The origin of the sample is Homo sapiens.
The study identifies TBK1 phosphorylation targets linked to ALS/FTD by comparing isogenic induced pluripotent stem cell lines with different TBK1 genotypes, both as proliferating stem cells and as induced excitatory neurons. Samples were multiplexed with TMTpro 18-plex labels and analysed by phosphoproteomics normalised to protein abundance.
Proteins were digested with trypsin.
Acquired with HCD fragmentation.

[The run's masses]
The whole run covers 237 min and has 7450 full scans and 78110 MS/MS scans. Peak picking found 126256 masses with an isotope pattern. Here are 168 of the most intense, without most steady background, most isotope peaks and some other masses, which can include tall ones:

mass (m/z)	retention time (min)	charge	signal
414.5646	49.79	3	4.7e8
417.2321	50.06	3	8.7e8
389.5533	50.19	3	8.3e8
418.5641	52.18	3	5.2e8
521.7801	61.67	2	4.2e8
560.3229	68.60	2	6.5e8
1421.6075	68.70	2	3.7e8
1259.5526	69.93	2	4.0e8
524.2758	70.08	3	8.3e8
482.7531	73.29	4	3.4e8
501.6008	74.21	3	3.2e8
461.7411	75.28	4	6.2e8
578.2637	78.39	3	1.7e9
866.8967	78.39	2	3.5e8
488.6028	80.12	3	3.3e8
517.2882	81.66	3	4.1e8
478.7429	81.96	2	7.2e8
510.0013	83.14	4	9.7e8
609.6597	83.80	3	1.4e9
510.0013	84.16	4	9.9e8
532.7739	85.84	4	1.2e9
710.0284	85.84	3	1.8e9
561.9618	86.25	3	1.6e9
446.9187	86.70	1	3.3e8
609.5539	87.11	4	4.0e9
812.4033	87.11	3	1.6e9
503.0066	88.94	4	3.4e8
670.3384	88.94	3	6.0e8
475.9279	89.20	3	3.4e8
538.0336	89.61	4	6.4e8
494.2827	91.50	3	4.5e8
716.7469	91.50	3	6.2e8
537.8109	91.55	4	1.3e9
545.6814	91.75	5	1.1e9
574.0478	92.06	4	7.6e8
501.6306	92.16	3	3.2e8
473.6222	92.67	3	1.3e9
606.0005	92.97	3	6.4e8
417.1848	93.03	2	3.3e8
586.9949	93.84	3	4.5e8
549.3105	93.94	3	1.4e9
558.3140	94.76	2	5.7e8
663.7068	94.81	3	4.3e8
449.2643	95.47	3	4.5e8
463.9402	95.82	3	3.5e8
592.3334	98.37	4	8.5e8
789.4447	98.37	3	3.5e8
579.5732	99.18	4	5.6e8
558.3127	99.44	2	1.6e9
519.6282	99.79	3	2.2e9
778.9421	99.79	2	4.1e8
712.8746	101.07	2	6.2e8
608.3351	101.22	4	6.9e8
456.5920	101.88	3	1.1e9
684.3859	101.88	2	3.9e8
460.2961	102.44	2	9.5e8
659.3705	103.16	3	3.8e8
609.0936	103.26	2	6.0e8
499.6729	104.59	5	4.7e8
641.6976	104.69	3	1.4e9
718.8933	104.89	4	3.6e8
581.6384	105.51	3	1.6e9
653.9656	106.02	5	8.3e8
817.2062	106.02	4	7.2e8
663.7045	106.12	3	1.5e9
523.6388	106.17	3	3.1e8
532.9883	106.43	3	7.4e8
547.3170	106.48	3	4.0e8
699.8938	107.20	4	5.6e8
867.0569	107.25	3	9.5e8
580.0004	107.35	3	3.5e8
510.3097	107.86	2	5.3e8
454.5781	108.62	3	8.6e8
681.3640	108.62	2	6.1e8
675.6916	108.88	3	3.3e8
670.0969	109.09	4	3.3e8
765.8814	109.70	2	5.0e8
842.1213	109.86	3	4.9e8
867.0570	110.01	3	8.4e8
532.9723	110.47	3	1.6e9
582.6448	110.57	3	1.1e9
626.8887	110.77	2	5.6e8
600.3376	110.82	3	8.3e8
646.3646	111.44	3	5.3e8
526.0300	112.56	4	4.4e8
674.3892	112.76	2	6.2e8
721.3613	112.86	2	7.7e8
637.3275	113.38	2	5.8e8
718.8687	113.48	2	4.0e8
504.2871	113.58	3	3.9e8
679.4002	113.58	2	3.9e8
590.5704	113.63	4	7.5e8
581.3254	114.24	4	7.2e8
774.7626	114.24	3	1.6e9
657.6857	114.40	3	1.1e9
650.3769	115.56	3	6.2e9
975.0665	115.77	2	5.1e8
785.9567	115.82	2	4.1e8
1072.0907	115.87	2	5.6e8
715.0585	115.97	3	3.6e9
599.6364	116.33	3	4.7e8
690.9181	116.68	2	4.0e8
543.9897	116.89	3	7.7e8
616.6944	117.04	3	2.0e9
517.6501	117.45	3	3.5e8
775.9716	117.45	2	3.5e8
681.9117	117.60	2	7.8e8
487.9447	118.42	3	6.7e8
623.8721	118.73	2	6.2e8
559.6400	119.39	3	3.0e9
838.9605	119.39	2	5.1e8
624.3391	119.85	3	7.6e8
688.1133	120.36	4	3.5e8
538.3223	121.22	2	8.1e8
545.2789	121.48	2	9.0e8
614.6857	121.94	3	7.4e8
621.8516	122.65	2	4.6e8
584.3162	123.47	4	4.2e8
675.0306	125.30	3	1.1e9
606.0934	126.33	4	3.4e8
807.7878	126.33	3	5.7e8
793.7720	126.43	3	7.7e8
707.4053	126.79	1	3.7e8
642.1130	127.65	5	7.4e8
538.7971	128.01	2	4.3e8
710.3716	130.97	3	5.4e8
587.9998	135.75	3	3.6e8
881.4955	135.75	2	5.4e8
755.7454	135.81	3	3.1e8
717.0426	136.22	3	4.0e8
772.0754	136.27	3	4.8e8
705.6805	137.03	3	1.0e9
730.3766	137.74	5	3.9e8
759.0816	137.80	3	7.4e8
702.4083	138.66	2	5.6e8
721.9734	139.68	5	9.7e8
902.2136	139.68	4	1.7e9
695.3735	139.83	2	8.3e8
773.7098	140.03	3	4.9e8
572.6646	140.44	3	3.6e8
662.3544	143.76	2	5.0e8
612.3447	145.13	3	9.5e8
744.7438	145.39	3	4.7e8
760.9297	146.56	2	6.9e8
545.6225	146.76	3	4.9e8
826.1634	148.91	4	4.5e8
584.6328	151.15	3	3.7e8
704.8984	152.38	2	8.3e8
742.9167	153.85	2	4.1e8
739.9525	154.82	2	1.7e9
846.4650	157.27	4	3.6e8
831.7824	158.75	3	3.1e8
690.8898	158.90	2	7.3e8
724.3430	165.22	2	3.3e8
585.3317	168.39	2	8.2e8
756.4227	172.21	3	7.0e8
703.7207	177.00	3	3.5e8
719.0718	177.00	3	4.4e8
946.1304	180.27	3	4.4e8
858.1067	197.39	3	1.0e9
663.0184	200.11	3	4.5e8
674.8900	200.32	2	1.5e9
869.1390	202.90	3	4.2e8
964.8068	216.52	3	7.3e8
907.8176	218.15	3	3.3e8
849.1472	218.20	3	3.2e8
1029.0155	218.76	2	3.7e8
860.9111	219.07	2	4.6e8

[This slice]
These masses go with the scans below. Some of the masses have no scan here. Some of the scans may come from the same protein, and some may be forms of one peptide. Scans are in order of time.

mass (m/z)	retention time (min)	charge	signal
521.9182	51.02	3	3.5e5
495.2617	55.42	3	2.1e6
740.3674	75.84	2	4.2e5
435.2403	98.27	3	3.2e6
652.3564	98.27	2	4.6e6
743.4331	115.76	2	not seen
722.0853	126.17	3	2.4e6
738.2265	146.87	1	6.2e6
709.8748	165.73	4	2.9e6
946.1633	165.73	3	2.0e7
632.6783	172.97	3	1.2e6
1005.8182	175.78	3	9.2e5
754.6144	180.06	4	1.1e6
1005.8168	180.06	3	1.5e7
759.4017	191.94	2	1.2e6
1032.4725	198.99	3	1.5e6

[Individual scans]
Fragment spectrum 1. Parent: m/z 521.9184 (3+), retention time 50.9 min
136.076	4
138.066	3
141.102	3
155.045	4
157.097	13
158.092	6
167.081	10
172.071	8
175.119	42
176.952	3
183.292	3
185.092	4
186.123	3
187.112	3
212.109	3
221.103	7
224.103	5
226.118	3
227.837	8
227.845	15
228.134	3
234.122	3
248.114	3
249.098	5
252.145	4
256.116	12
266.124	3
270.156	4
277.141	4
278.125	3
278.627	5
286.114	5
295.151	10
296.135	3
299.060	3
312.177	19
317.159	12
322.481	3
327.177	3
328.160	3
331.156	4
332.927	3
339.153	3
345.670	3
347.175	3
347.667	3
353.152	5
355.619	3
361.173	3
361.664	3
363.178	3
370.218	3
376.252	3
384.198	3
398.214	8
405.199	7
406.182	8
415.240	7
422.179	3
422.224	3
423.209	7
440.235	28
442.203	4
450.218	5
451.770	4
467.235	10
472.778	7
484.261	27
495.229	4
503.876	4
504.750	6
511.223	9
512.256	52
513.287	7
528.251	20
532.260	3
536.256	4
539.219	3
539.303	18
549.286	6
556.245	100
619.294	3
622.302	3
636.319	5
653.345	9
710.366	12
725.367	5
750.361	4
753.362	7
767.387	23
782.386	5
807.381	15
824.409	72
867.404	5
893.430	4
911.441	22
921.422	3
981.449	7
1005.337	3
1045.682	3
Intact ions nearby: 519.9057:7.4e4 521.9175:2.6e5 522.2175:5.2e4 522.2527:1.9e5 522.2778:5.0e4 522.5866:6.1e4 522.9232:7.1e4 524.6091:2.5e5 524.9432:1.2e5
Peak labels: y1 +R = 175.119 | y2 +H = 312.177 | y3 +Q = 440.235 | y4 +V = 539.303 | y4^2+ = 270.156 | y5 +N = 653.345 | y5^2+ = 327.177 | y6 +G = 710.366 | y7 +G = 767.387 | y7^2+ = 384.198 | y8 +G = 824.409 | y1-NH3 = 158.092 | y2-NH3 = 295.151 | y3-H2O = 422.224 | y3-NH3 = 423.209 | y3-NH3^2+ = 212.109 | y5-NH3 = 636.319 | y6-NH3^2+ = 347.175 | y7-NH3 = 750.361 | y8-NH3 = 807.381 | y9-H3PO4 = 893.430 | int GGG = 172.071 | int GGGN = 286.114 | int GGNV = 328.160
Assignment: [+304.2071]-GNPS[+79.9663]GGGNVQHR, very high
Source protein: RNA-binding protein EWS (EWSR1, Q01844)

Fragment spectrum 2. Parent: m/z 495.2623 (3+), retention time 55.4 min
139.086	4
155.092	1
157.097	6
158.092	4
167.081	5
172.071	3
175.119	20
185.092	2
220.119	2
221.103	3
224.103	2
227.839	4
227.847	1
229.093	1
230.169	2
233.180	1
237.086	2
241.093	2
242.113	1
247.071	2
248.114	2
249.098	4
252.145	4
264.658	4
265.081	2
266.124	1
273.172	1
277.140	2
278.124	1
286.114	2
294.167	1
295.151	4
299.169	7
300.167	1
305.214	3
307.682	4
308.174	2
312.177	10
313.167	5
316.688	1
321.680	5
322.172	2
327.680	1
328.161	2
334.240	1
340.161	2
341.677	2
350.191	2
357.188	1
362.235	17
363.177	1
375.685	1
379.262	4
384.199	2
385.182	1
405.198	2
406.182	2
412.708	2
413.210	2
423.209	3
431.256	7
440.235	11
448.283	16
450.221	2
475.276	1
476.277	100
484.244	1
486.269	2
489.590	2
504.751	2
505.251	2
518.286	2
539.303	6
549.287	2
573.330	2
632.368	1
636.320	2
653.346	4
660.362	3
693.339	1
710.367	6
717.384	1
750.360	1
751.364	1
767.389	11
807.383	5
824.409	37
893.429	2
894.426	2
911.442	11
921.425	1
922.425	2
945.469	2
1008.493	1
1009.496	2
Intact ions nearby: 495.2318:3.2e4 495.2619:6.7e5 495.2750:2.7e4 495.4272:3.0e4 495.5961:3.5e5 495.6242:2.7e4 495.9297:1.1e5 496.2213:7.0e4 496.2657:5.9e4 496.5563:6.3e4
Relative to scan 1, this peptide measures about 79.97 Da lighter. The peaks in common include that scan's y2, y3, y4, y5, y6, y7, y7^2+ and y8.
Peak labels: y1 +R = 175.119 | y2 +H = 312.177 | y3 +Q = 440.235 | y4 +V = 539.303 | y5 +N = 653.346 | y6 +G = 710.367 | y7 +G = 767.389 | y7^2+ = 384.199 | y8 +G = 824.409 | y8^2+ = 412.708 | y9 +S = 911.442 | y10 +P = 1008.493 | y10^2+ = 504.751 | b1 +[+304.2071]-G = 362.235 | b2 +N = 476.277 | b3 +P = 573.330 | b4 +S = 660.362 | b5 +G = 717.384 | b8 +GGN = 945.469 | y1-NH3 = 158.092 | y2-H2O = 294.167 | y2-NH3 = 295.151 | y3-NH3 = 423.209 | y5-NH3 = 636.320 | y6-NH3 = 693.339 | y7-NH3 = 750.360 | y7-NH3^2+ = 375.685 | y8-NH3 = 807.383 | y9-H2O = 893.429 | a1 = 334.240 | a2 = 448.283 | a4 = 632.368 | int PS-CO = 157.097 | int PS-H2O = 167.081 | int GN = 172.071 | int PS = 185.092 | int PSG-H2O = 224.103 | int GGN = 229.093 | int PSG = 242.113 | int QH = 266.124 | int GGGN = 286.114 | int GGNV = 328.161 | intact tag = 305.214
Assignment: [+304.2071]-GNPSGGGNVQHR, very high
Source protein: RNA-binding protein EWS (EWSR1, Q01844)

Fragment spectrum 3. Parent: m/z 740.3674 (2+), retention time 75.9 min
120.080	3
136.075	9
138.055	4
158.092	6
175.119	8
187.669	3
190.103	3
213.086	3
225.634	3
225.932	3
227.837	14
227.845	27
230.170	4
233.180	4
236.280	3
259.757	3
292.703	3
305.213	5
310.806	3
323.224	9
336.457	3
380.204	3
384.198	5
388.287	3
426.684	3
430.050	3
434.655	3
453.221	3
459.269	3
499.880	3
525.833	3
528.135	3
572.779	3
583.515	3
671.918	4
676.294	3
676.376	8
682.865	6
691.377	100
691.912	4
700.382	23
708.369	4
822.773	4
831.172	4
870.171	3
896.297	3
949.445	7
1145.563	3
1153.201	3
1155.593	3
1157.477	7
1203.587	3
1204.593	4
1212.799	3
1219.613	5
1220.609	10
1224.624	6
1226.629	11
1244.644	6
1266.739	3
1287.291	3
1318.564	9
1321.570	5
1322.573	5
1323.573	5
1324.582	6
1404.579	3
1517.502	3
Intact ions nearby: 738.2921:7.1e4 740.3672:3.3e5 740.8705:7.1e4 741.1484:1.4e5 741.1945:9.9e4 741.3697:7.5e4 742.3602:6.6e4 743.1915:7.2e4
Peak labels: no assignments
Assignment: unidentified

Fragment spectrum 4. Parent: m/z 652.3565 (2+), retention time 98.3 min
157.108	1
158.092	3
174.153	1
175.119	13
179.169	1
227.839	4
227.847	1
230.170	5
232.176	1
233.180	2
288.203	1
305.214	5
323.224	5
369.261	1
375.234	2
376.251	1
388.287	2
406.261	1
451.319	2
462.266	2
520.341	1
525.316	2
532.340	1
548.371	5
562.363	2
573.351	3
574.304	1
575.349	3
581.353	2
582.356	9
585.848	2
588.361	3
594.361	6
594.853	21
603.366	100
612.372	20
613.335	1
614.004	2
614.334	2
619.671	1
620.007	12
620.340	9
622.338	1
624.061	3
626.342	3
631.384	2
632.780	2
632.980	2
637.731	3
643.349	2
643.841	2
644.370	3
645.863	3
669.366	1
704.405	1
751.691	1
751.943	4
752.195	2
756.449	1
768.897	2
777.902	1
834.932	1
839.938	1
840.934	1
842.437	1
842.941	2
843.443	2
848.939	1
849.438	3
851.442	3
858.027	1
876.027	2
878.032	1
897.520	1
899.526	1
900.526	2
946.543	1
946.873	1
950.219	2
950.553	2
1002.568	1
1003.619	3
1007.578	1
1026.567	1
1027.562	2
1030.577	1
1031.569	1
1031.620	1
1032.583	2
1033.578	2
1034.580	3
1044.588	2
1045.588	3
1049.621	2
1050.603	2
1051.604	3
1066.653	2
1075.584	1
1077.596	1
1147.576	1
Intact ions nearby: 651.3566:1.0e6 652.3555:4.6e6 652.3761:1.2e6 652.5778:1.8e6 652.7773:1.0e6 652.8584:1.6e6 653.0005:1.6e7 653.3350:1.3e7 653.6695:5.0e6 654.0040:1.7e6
Peak labels: y1 +R = 175.119 | y2 +L = 288.203 | y3 +S = 375.234 | y4 +S = 462.266 | y5 +L = 575.349 | b1 +[+304.2071]-T = 406.261 | b2 +R = 562.363 | b4 +S[+79.9663]L = 842.437 | y1-H2O = 157.108 | y1-NH3 = 158.092 | y6-H3PO4 = 644.370 | b3-H3PO4 = 631.384 | b7-H3PO4 = 1031.620 | prec-H3PO4^2+ = 603.366 | prec-H2O^2+ = 643.349 | prec-NH3^2+ = 643.841 | intact tag = 305.214
Assignment: [+304.2071]-TRS[+79.9663]LSSLR, very high
Source protein: Protein furry homolog-like (FRYL, O94915)

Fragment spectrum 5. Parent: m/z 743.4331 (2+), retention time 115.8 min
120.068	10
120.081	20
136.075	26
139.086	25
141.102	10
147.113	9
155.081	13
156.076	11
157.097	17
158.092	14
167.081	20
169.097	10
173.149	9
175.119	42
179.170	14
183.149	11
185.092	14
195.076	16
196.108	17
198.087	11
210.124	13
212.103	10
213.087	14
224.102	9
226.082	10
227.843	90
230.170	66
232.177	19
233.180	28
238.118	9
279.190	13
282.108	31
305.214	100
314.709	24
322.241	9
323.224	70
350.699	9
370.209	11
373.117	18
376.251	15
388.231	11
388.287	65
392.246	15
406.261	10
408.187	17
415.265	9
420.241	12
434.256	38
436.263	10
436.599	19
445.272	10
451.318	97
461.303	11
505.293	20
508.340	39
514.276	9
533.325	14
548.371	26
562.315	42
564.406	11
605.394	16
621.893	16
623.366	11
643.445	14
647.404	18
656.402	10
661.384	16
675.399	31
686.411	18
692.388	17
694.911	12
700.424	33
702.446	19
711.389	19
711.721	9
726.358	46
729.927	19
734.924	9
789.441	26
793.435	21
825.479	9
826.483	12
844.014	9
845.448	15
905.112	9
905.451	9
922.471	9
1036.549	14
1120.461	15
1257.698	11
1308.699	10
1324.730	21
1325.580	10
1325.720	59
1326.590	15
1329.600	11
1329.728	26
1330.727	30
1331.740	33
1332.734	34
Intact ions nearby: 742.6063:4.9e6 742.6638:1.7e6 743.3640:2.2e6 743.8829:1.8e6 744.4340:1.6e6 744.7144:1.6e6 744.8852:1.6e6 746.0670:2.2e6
Peak labels: y1 +K[+304.2071] = 451.318 | y2 +L = 564.406 | y4 +TC[+57.0215] = 825.479 | b1 +[+304.2071]-E = 434.256 | b2 +V = 533.325 | b3 +Q = 661.384 | b5 +TC[+57.0215] = 922.471 | b5-NH3 = 905.451 | a1 = 406.261 | prec-NH3^2+ = 734.924 | intact tag = 305.214
Assignment: [+304.2071]-EVQTC[+57.0215]LK[+304.2071], high
Source protein: TIMELESS-interacting protein (TIPIN, Q9BVW5)

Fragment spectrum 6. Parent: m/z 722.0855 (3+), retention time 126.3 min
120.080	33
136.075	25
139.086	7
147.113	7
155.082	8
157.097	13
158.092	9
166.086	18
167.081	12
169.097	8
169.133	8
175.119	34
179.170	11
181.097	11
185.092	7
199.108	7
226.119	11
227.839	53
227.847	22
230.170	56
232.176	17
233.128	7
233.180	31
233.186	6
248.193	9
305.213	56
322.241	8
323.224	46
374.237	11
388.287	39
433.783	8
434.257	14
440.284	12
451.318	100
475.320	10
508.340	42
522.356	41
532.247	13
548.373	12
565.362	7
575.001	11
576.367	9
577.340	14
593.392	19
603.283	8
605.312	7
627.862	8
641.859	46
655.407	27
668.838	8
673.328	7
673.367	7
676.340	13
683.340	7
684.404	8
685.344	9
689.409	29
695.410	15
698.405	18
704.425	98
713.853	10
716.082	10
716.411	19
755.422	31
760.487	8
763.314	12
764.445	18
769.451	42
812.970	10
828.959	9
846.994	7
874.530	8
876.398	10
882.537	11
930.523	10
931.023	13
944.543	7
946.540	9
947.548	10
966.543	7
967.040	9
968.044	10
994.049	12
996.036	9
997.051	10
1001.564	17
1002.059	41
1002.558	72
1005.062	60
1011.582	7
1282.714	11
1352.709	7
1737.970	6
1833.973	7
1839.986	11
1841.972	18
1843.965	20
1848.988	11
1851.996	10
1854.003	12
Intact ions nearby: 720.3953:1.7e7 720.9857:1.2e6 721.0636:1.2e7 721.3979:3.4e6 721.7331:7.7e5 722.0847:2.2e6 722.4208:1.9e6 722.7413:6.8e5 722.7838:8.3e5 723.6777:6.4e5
Peak labels: y1 +K[+304.2071] = 451.318 | y2 +G = 508.340 | y3 +F = 655.407 | y4 +N = 769.451 | y5 +I = 882.537 | y6 +E = 1011.582 | b1 +[+304.2071]-E = 434.257 | b2^2+ +K[+304.2071] = 433.783 | b5^2+ +TGE = 577.340 | b6 +E = 1282.714 | b6^2+ = 641.859 | b7^2+ +I = 698.405 | b8^2+ +N = 755.422 | b9^2+ +F = 828.959 | prec-H2O^3+ = 716.082 | prec-NH3^3+ = 716.411 | immonium F = 120.080 | intact tag = 305.213
Assignment: [+304.2071]-EK[+304.2071]TGEEINFGK[+304.2071], very high
Source protein: Double-strand break repair protein MRE11 (MRE11, P49959)

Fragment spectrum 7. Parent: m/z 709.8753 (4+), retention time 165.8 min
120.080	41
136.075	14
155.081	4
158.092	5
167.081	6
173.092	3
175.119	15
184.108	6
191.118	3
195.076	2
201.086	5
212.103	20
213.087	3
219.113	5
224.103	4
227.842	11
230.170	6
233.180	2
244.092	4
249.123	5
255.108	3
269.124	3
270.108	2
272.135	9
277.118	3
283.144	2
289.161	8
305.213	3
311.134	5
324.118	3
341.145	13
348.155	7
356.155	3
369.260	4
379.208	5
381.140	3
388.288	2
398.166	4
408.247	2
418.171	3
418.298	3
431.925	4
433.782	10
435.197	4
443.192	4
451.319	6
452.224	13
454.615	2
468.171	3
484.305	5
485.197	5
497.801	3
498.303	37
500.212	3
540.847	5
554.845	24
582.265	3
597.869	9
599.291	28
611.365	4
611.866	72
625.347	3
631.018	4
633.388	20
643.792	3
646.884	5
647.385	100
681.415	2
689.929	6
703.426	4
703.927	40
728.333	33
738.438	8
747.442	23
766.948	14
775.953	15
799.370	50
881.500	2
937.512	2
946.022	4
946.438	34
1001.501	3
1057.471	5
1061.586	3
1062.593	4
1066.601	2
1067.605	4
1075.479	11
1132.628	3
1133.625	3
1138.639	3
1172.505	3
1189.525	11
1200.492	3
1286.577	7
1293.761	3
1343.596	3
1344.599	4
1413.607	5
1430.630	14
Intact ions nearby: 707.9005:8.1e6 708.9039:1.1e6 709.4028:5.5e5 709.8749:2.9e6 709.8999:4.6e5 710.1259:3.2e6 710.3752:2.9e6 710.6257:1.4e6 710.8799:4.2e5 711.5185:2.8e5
Peak labels: y1 +R = 175.119 | y2 +N = 289.161 | y3 +Y = 452.224 | y4 +F = 599.291 | y5 +E = 728.333 | y6 +A = 799.370 | y7 +F = 946.438 | y8 +E = 1075.479 | y9 +N = 1189.525 | y10 +P = 1286.577 | y10^2+ = 643.792 | y11 +G = 1343.596 | y12 +S = 1430.630 | b1^2+ +[+304.2071]-K[+304.2071] = 369.260 | b2^2+ +E = 433.782 | b3^2+ +E = 498.303 | b4^2+ +L = 554.845 | b5^2+ +N = 611.866 | b6 +A = 1293.761 | b6^2+ = 647.385 | b7^2+ +I = 703.927 | b8^2+ +S = 747.442 | b9^2+ +G = 775.953 | b11^2+ +PN = 881.500 | b12^2+ +E = 946.022 | y1-NH3 = 158.092 | y2-NH3 = 272.135 | y3-NH3 = 435.197 | y4-NH3 = 582.265 | y5-NH3^2+ = 356.155 | y8-H2O = 1057.471 | y9-NH3 = 1172.505 | y12-NH3 = 1413.607 | b8-H2O^2+ = 738.438 | b9-H2O^2+ = 766.948 | b12-NH3^2+ = 937.512 | int GP = 155.081 | int AE-CO = 173.092 | int PN-CO = 184.108 | int FA-CO = 191.118 | int AE = 201.086 | int PN = 212.103 | int FA = 219.113 | int NE = 244.092 | int EF-CO = 249.123 | int GPN = 269.124 | int EF = 277.118 | int PNE = 341.145 | int EFA = 348.155 | int GPNE = 398.166 | immonium F = 120.080 | immonium Y = 136.075 | intact tag = 305.213 | y11 iso1 = 1344.599
Assignment: [+304.2071]-K[+304.2071]EELNAISGPNEFAEFYNR, very high
Source protein: Splicing factor 3A subunit 3 (SF3A3, Q12874)

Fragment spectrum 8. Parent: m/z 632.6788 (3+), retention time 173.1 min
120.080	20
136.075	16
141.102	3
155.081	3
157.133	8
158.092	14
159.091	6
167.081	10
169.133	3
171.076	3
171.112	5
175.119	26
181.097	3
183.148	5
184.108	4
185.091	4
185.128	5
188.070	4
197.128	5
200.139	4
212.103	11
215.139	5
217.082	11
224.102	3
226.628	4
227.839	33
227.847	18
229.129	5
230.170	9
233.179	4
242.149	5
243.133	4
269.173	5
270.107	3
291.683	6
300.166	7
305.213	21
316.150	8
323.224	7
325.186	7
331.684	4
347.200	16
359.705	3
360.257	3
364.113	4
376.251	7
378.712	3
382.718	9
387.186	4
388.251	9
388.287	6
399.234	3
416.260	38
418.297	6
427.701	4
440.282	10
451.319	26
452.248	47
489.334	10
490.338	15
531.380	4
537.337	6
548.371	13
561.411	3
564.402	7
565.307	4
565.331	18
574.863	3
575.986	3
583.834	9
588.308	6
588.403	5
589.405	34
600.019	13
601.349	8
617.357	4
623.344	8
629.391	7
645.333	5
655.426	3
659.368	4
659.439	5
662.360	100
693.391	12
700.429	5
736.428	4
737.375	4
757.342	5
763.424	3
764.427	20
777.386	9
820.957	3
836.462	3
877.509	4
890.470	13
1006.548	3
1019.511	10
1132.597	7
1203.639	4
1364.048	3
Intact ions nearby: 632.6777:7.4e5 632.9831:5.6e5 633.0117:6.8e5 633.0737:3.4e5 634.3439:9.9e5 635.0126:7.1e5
Peak labels: y1 +R = 175.119 | y4 +NLY = 565.307 | y5 +P = 662.360 | y5^2+ = 331.684 | y6 +D = 777.386 | y7 +L = 890.470 | y8 +E = 1019.511 | y9 +L = 1132.597 | y10 +A = 1203.639 | b1 +[+304.2071]-M[+15.9949] = 452.248 | b2 +I = 565.331 | b3 +Q = 693.391 | b4 +A = 764.427 | b5 +L = 877.509 | b6 +E = 1006.548 | y1-NH3 = 158.092 | y5-NH3 = 645.333 | b3-CH4SO = 629.391 | b4-CH4SO = 700.429 | a2 = 537.337 | a4 = 736.428 | int PNL = 325.186 | immonium Y = 136.075 | intact tag = 305.213
Assignment: [+304.2071]-M[+15.9949]IQALELDPNLYR, very high
Source protein: Myosin-14 (MYH14, Q7Z406)

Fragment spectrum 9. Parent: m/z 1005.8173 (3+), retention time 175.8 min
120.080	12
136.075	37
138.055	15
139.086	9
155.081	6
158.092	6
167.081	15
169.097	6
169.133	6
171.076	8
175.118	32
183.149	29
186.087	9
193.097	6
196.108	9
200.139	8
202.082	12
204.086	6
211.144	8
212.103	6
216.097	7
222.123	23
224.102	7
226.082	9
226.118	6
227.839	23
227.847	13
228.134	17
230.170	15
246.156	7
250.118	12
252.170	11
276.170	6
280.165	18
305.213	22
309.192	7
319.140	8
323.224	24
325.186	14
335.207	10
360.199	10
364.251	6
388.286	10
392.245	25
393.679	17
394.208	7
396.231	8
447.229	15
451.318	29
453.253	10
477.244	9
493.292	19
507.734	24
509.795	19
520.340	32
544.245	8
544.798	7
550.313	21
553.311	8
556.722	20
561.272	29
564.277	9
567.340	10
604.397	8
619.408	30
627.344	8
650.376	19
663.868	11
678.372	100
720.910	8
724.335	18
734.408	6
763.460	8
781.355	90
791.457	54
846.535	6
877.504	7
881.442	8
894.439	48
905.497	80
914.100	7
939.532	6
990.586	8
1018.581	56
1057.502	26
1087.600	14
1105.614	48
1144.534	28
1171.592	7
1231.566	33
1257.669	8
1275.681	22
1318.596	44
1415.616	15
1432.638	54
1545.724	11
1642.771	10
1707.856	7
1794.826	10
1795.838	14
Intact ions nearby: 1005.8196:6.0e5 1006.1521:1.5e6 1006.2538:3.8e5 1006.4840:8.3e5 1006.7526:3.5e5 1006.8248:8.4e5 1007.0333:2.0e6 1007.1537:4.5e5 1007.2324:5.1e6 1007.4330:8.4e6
Peak labels: y1 +R = 175.118 | y2 +A = 246.156 | y3 +N = 360.199 | y4 +S = 447.229 | y5 +N = 561.272 | y6 +Y = 724.335 | y7 +G = 781.355 | y8 +L = 894.439 | y9 +Y = 1057.502 | y10 +S = 1144.534 | y11 +S = 1231.566 | y12 +S = 1318.596 | y13 +N = 1432.638 | y14 +I = 1545.724 | y15 +P = 1642.771 | b1 +[+304.2071]-S = 392.245 | b2 +T = 493.292 | b3 +G = 550.313 | b4 +Q = 678.372 | b5 +L = 791.457 | b6 +N = 905.497 | b7 +L = 1018.581 | b8 +S = 1105.614 | y1-NH3 = 158.092 | y5-NH3 = 544.245 | y13-NH3 = 1415.616 | b8-H2O = 1087.600 | b10-H3PO4 = 1275.681 | a1 = 364.251 | a4 = 650.376 | a5 = 763.460 | a6 = 877.504 | a7 = 990.586 | int PI-CO = 183.149 | int GQ = 186.087 | int LN-CO = 200.139 | int NS = 202.082 | int PI = 211.144 | int LN = 228.134 | int PIN = 325.186 | immonium Y = 136.075 | intact tag = 305.213
Assignment: [+304.2071]-STGQLNLSTS[+79.9663]PINSSSYLGYNSNAR, high
Source protein: Protein furry homolog-like (FRYL, O94915)

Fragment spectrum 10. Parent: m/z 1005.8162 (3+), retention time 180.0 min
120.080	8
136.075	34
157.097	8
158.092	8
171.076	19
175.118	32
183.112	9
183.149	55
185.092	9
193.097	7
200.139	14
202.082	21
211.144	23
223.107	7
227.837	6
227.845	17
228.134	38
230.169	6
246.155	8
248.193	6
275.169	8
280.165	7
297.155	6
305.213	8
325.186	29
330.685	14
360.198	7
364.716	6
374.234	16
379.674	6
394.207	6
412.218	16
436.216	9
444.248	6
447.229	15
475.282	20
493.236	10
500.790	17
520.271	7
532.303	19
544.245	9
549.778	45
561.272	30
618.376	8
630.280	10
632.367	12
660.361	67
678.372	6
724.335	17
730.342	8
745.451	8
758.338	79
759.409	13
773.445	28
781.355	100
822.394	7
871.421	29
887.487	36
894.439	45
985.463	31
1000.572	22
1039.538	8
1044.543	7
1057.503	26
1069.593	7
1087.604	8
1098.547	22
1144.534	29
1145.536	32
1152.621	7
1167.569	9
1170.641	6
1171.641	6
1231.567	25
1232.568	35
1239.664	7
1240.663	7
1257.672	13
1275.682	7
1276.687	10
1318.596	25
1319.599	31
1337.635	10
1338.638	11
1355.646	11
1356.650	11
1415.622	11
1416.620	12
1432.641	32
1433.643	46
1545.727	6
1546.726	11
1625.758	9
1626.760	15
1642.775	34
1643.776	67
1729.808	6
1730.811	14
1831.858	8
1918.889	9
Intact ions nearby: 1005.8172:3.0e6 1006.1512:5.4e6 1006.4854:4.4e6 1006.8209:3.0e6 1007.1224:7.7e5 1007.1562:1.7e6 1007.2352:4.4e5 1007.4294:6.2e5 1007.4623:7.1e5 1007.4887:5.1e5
The same precursor as scan 9, but 4 min later. A modification may sit on another residue here, which would move the fragments between the two sites. Shared peaks include that scan's y8, y9, y10, y11, y12, y13, y14 and y15.
Peak labels: y1 +R = 175.118 | y2 +A = 246.155 | y3 +N = 360.198 | y4 +S = 447.229 | y5 +N = 561.272 | y6 +Y = 724.335 | y7 +G = 781.355 | y8 +L = 894.439 | y9 +Y = 1057.503 | y10 +S = 1144.534 | y11 +S = 1231.567 | y12 +S = 1318.596 | y13 +N = 1432.641 | y14 +I = 1545.727 | y15 +P = 1642.775 | y16 +S = 1729.808 | b3 +[+304.2071]-S[+79.9663]TG = 630.280 | b4 +Q = 758.338 | b5 +L = 871.421 | b6 +N = 985.463 | b7 +L = 1098.547 | y1-NH3 = 158.092 | y5-NH3 = 544.245 | y13-NH3 = 1415.622 | y15-NH3 = 1625.758 | b2-H3PO4 = 475.282 | b3-H3PO4 = 532.303 | b4-H3PO4 = 660.361 | b5-H3PO4 = 773.445 | b6-H3PO4 = 887.487 | b7-H3PO4 = 1000.572 | b8-H3PO4 = 1087.604 | b8-H2O = 1167.569 | b10-H3PO4 = 1275.682 | b10-H2O = 1355.646 | a4 = 730.342 | int SP-CO = 157.097 | int PI-CO = 183.149 | int SP = 185.092 | int LN-CO = 200.139 | int NS = 202.082 | int PI = 211.144 | int LN = 228.134 | int PIN = 325.186 | int SPIN = 412.218 | immonium Y = 136.075 | intact tag = 305.213 | y10 iso1 = 1145.536 | y11 iso1 = 1232.568 | b10-H3PO4 iso1 = 1276.687 | y12 iso1 = 1319.599 | b10-H2O iso1 = 1356.650 | y13-NH3 iso1 = 1416.620 | y13 iso1 = 1433.643 | y14 iso1 = 1546.726 | y15-NH3 iso1 = 1626.760
Assignment: [+304.2071]-S[+79.9663]TGQLNLSTSPINSSSYLGYNSNAR, high; [+304.2071]-ST[+79.9663]GQLNLSTSPINSSSYLGYNSNAR, very low
Source protein: Protein furry homolog-like (FRYL, O94915)

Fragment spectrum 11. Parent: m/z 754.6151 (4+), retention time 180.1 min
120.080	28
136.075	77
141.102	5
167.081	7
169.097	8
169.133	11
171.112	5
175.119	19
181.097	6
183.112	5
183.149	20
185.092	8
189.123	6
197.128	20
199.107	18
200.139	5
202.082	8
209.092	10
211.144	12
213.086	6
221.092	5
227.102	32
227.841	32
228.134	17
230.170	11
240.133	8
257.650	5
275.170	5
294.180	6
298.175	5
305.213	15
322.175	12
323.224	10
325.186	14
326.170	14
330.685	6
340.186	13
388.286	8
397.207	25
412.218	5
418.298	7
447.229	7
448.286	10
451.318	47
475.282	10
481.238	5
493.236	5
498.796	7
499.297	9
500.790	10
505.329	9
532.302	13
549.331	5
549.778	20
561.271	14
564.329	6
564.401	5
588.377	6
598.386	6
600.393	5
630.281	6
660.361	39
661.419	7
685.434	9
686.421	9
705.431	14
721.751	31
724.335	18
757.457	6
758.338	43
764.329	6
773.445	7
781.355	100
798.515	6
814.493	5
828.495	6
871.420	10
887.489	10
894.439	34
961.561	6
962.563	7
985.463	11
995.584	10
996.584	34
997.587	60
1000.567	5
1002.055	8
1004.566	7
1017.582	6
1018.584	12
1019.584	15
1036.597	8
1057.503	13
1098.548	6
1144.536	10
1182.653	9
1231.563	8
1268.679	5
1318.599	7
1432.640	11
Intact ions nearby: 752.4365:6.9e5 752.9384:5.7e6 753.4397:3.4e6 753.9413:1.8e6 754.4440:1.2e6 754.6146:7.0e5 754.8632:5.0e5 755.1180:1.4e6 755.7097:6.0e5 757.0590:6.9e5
Same neutral mass as scan 9, at another charge, but 4 min later. A modification may sit on another residue here, which would move the fragments between the two sites. Recurring here: scan 9's y6, y7, y8, y9, y10, y11, y12 and y13.
Peak labels: y1 +R = 175.119 | y4 +SNA = 447.229 | y5 +N = 561.271 | y6 +Y = 724.335 | y7 +G = 781.355 | y8 +L = 894.439 | y9 +Y = 1057.503 | y10 +S = 1144.536 | y11 +S = 1231.563 | y12 +S = 1318.599 | y13 +N = 1432.640 | b3 +[+304.2071]-ST[+79.9663]G = 630.281 | b4 +Q = 758.338 | b5 +L = 871.420 | b6 +N = 985.463 | b7 +L = 1098.548 | y7-NH3 = 764.329 | b2-H3PO4 = 475.282 | b3-H3PO4 = 532.302 | b4-H3PO4 = 660.361 | b5-H3PO4 = 773.445 | b6-H3PO4 = 887.489 | b7-H3PO4 = 1000.567 | int SPI = 298.175 | int PIN = 325.186 | int SPIN = 412.218 | immonium Y = 136.075 | intact tag = 305.213
Assignment: [+304.2071]-ST[+79.9663]GQLNLSTSPINSSSYLGYNSNAR, low; [+304.2071]-S[+79.9663]TGQLNLSTSPINSSSYLGYNSNAR, low
Source protein: Protein furry homolog-like (FRYL, O94915)

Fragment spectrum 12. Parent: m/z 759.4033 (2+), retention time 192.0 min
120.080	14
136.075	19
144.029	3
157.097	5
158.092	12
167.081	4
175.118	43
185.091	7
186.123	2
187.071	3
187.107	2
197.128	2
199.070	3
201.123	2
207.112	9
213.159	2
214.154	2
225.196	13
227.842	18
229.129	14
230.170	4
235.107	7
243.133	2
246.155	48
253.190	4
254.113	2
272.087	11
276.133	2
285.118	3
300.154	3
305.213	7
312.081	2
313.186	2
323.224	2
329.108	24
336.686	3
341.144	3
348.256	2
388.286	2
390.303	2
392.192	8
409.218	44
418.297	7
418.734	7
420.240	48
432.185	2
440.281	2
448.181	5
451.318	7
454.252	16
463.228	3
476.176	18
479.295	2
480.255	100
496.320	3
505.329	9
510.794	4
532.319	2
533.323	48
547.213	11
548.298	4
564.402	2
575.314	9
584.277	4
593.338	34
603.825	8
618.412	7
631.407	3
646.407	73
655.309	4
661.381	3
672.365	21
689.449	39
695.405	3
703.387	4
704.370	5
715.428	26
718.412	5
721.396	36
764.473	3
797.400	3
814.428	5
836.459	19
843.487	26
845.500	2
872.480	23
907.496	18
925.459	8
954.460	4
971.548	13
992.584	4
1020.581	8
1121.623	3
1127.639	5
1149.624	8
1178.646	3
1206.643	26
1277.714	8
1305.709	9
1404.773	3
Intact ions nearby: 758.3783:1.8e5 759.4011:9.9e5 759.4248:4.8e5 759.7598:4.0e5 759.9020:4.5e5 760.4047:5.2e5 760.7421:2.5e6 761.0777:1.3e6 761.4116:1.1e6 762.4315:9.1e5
Peak labels: y1 +R = 175.118 | y2 +A = 246.155 | y3 +Y = 409.218 | y4 +A = 480.255 | y5 +I = 593.338 | y6 +Q = 721.396 | b1 +[+304.2071]-D = 420.240 | b2 +I = 533.323 | b3 +I = 646.407 | b4 +C[+47.9847] = 797.400 | b5 +Q = 925.459 | y1-NH3 = 158.092 | y2-NH3 = 229.129 | y3-NH3 = 392.192 | y4-NH3 = 463.228 | y6-NH3 = 704.370 | a2 = 505.329 | a3 = 618.412 | int AY-CO = 207.112 | int AY = 235.107 | int QIA = 313.186 | immonium Y = 136.075 | intact tag = 305.213
Assignment: [+304.2071]-DIIC[+47.9847]QIAYAR, high
Source protein: Large ribosomal subunit protein uL18 (RPL5, P46777)

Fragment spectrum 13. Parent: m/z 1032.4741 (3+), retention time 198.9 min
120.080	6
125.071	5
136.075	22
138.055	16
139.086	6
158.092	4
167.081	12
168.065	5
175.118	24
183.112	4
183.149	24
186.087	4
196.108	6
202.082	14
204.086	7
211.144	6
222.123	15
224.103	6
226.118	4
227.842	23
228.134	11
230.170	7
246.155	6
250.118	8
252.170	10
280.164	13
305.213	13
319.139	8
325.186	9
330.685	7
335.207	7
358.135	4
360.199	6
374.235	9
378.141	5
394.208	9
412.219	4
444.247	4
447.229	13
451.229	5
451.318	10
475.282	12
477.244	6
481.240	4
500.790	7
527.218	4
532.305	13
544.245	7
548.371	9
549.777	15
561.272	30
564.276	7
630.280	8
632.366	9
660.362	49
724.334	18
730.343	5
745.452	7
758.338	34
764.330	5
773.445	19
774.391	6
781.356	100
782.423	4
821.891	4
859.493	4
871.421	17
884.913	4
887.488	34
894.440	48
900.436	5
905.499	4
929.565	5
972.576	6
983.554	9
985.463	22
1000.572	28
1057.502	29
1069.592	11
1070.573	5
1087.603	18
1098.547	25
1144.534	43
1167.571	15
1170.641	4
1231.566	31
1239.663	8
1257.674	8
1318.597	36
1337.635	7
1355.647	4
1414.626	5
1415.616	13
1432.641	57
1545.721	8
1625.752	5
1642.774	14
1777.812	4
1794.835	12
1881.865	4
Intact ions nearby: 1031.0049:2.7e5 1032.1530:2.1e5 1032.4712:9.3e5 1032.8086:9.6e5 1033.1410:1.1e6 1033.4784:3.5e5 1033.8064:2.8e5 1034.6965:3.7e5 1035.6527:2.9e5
Compared with scan 9, this peptide measures about 79.97 Da heavier. The peaks in common include that scan's y8, y9, y10, y11, y12, y13, y14 and y15. Moved by the same mass: that scan's b3 to 630.280, b4 to 758.338, b5 to 871.421, b6 to 985.463, b7 to 1098.547.
Peak labels: y1 +R = 175.118 | y2 +A = 246.155 | y3 +N = 360.199 | y4 +S = 447.229 | y5 +N = 561.272 | y6 +Y = 724.334 | y7 +G = 781.356 | y8 +L = 894.440 | y9 +Y = 1057.502 | y10 +S = 1144.534 | y11 +S = 1231.566 | y12 +S = 1318.597 | y13 +N = 1432.641 | y14 +I = 1545.721 | y15 +P = 1642.774 | y15^2+ = 821.891 | b3 +[+304.2071]-S[+79.9663]TG = 630.280 | b4 +Q = 758.338 | b5 +L = 871.421 | b6 +N = 985.463 | b7 +L = 1098.547 | b13 = 1777.812 | y1-NH3 = 158.092 | y5-NH3 = 544.245 | y7-NH3 = 764.330 | y13-H2O = 1414.626 | y13-NH3 = 1415.616 | y15-NH3 = 1625.752 | b2-H3PO4 = 475.282 | b3-H3PO4 = 532.305 | b4-H3PO4 = 660.362 | b5-H3PO4 = 773.445 | b6-H3PO4 = 887.488 | b7-H3PO4 = 1000.572 | b8-H3PO4 = 1087.603 | b8-H2O = 1167.571 | b10-H3PO4 = 1355.647 | a4 = 730.343 | int PI-CO = 183.149 | int GQ = 186.087 | int NS = 202.082 | int PI = 211.144 | int LN = 228.134 | int PIN = 325.186 | int S[+79.9663]PI = 378.141 | int PINS = 412.219 | immonium Y = 136.075 | intact tag = 305.213
Assignment: [+304.2071]-S[+79.9663]TGQLNLSTS[+79.9663]PINSSSYLGYNSNAR, moderate; [+304.2071]-ST[+79.9663]GQLNLSTS[+79.9663]PINSSSYLGYNSNAR, very low
Source protein: Protein furry homolog-like (FRYL, O94915)

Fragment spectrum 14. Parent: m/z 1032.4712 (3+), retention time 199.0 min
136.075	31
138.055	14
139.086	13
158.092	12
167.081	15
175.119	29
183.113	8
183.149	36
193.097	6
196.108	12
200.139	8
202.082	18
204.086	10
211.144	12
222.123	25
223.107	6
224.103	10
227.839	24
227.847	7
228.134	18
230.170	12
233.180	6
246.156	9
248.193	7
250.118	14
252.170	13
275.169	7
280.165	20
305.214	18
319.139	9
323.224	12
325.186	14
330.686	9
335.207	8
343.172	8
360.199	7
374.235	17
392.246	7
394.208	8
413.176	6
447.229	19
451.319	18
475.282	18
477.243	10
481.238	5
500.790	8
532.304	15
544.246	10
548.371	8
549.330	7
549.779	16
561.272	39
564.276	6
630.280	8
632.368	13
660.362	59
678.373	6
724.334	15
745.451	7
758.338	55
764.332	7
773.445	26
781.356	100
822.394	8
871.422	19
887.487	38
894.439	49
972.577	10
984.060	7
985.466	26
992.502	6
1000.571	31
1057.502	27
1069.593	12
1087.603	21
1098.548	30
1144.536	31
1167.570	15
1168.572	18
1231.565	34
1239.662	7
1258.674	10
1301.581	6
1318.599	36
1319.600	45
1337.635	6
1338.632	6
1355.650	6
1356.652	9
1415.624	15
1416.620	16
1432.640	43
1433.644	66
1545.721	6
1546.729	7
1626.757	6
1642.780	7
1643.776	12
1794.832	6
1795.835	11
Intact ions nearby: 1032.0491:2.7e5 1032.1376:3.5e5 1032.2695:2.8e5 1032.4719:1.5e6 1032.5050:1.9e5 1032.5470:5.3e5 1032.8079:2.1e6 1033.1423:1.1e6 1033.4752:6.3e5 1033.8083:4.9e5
Against scan 9, the neutral mass is about 79.96 Da heavier. Shared peaks include that scan's y8, y9, y10, y11, y12, y13, y14 and y15. Shifted by that mass: scan 9's b3 to 630.280, b4 to 758.338, b5 to 871.422, b6 to 985.466, b7 to 1098.548.
Peak labels: y1 +R = 175.119 | y2 +A = 246.156 | y3 +N = 360.199 | y4 +S = 447.229 | y5 +N = 561.272 | y6 +Y = 724.334 | y7 +G = 781.356 | y8 +L = 894.439 | y9 +Y = 1057.502 | y10 +S = 1144.536 | y11 +S = 1231.565 | y12 +S = 1318.599 | y13 +N = 1432.640 | y14 +I = 1545.721 | y15 +P = 1642.780 | b1 +[+304.2071]-S = 392.246 | b3 +T[+79.9663]G = 630.280 | b4 +Q = 758.338 | b5 +L = 871.422 | b6 +N = 985.466 | b7 +L = 1098.548 | y1-NH3 = 158.092 | y3-NH3 = 343.172 | y5-NH3 = 544.246 | y7-NH3 = 764.332 | y12-NH3 = 1301.581 | y13-NH3 = 1415.624 | b2-H3PO4 = 475.282 | b3-H3PO4 = 532.304 | b4-H3PO4 = 660.362 | b5-H3PO4 = 773.445 | b6-H3PO4 = 887.487 | b7-H3PO4 = 1000.571 | b8-H3PO4 = 1087.603 | b8-H2O = 1167.570 | b10-H3PO4 = 1355.650 | int PI-CO = 183.149 | int LN-CO = 200.139 | int NS = 202.082 | int PI = 211.144 | int LN = 228.134 | int PIN = 325.186 | immonium Y = 136.075 | intact tag = 305.214 | b8-H2O iso1 = 1168.572 | y12 iso1 = 1319.600 | b10-H3PO4 iso1 = 1356.652 | y13-NH3 iso1 = 1416.620 | y13 iso1 = 1433.644 | y14 iso1 = 1546.729 | y15 iso1 = 1643.776
Assignment: [+304.2071]-ST[+79.9663]GQLNLSTS[+79.9663]PINSSSYLGYNSNAR, low; [+304.2071]-S[+79.9663]TGQLNLSTS[+79.9663]PINSSSYLGYNSNAR, very low
Source protein: Protein furry homolog-like (FRYL, O94915)

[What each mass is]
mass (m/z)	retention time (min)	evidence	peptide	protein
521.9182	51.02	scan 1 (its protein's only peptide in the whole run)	[+304.2071]-GNPS[+79.9663]GGGNVQHR	EWSR1 (rests on one peptide)
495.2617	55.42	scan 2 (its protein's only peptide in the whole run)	[+304.2071]-GNPSGGGNVQHR	EWSR1 (rests on one peptide)
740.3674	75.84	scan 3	unknown	-
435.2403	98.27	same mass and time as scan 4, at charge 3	[+304.2071]-TRS[+79.9663]LSSLR	FRYL
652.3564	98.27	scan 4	[+304.2071]-TRS[+79.9663]LSSLR	FRYL
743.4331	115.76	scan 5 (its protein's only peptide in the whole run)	[+304.2071]-EVQTC[+57.0215]LK[+304.2071]	TIPIN (rests on one peptide)
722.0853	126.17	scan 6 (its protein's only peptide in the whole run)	[+304.2071]-EK[+304.2071]TGEEINFGK[+304.2071]	MRE11 (rests on one peptide)
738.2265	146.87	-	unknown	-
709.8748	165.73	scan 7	[+304.2071]-K[+304.2071]EELNAISGPNEFAEFYNR	SF3A3
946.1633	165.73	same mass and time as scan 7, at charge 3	[+304.2071]-K[+304.2071]EELNAISGPNEFAEFYNR	SF3A3
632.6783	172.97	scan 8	[+304.2071]-M[+15.9949]IQALELDPNLYR	MYH14
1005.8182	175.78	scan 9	[+304.2071]-STGQLNLSTS[+79.9663]PINSSSYLGYNSNAR	FRYL
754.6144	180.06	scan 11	[+304.2071]-ST[+79.9663]GQLNLSTSPINSSSYLGYNSNAR (site uncertain)	FRYL
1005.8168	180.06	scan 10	[+304.2071]-S[+79.9663]TGQLNLSTSPINSSSYLGYNSNAR (site uncertain)	FRYL
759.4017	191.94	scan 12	[+304.2071]-DIIC[+47.9847]QIAYAR	RPL5
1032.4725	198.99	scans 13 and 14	[+304.2071]-S[+79.9663]TGQLNLSTS[+79.9663]PINSSSYLGYNSNAR (site uncertain)	FRYL

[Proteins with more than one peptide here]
- Scans 4, 9, 10, 11, 13 and 14: 2 peptides of Protein furry homolog-like (FRYL, O94915). These scans cover residues 1914-1938 and 1976-1983 of its 3013 residues.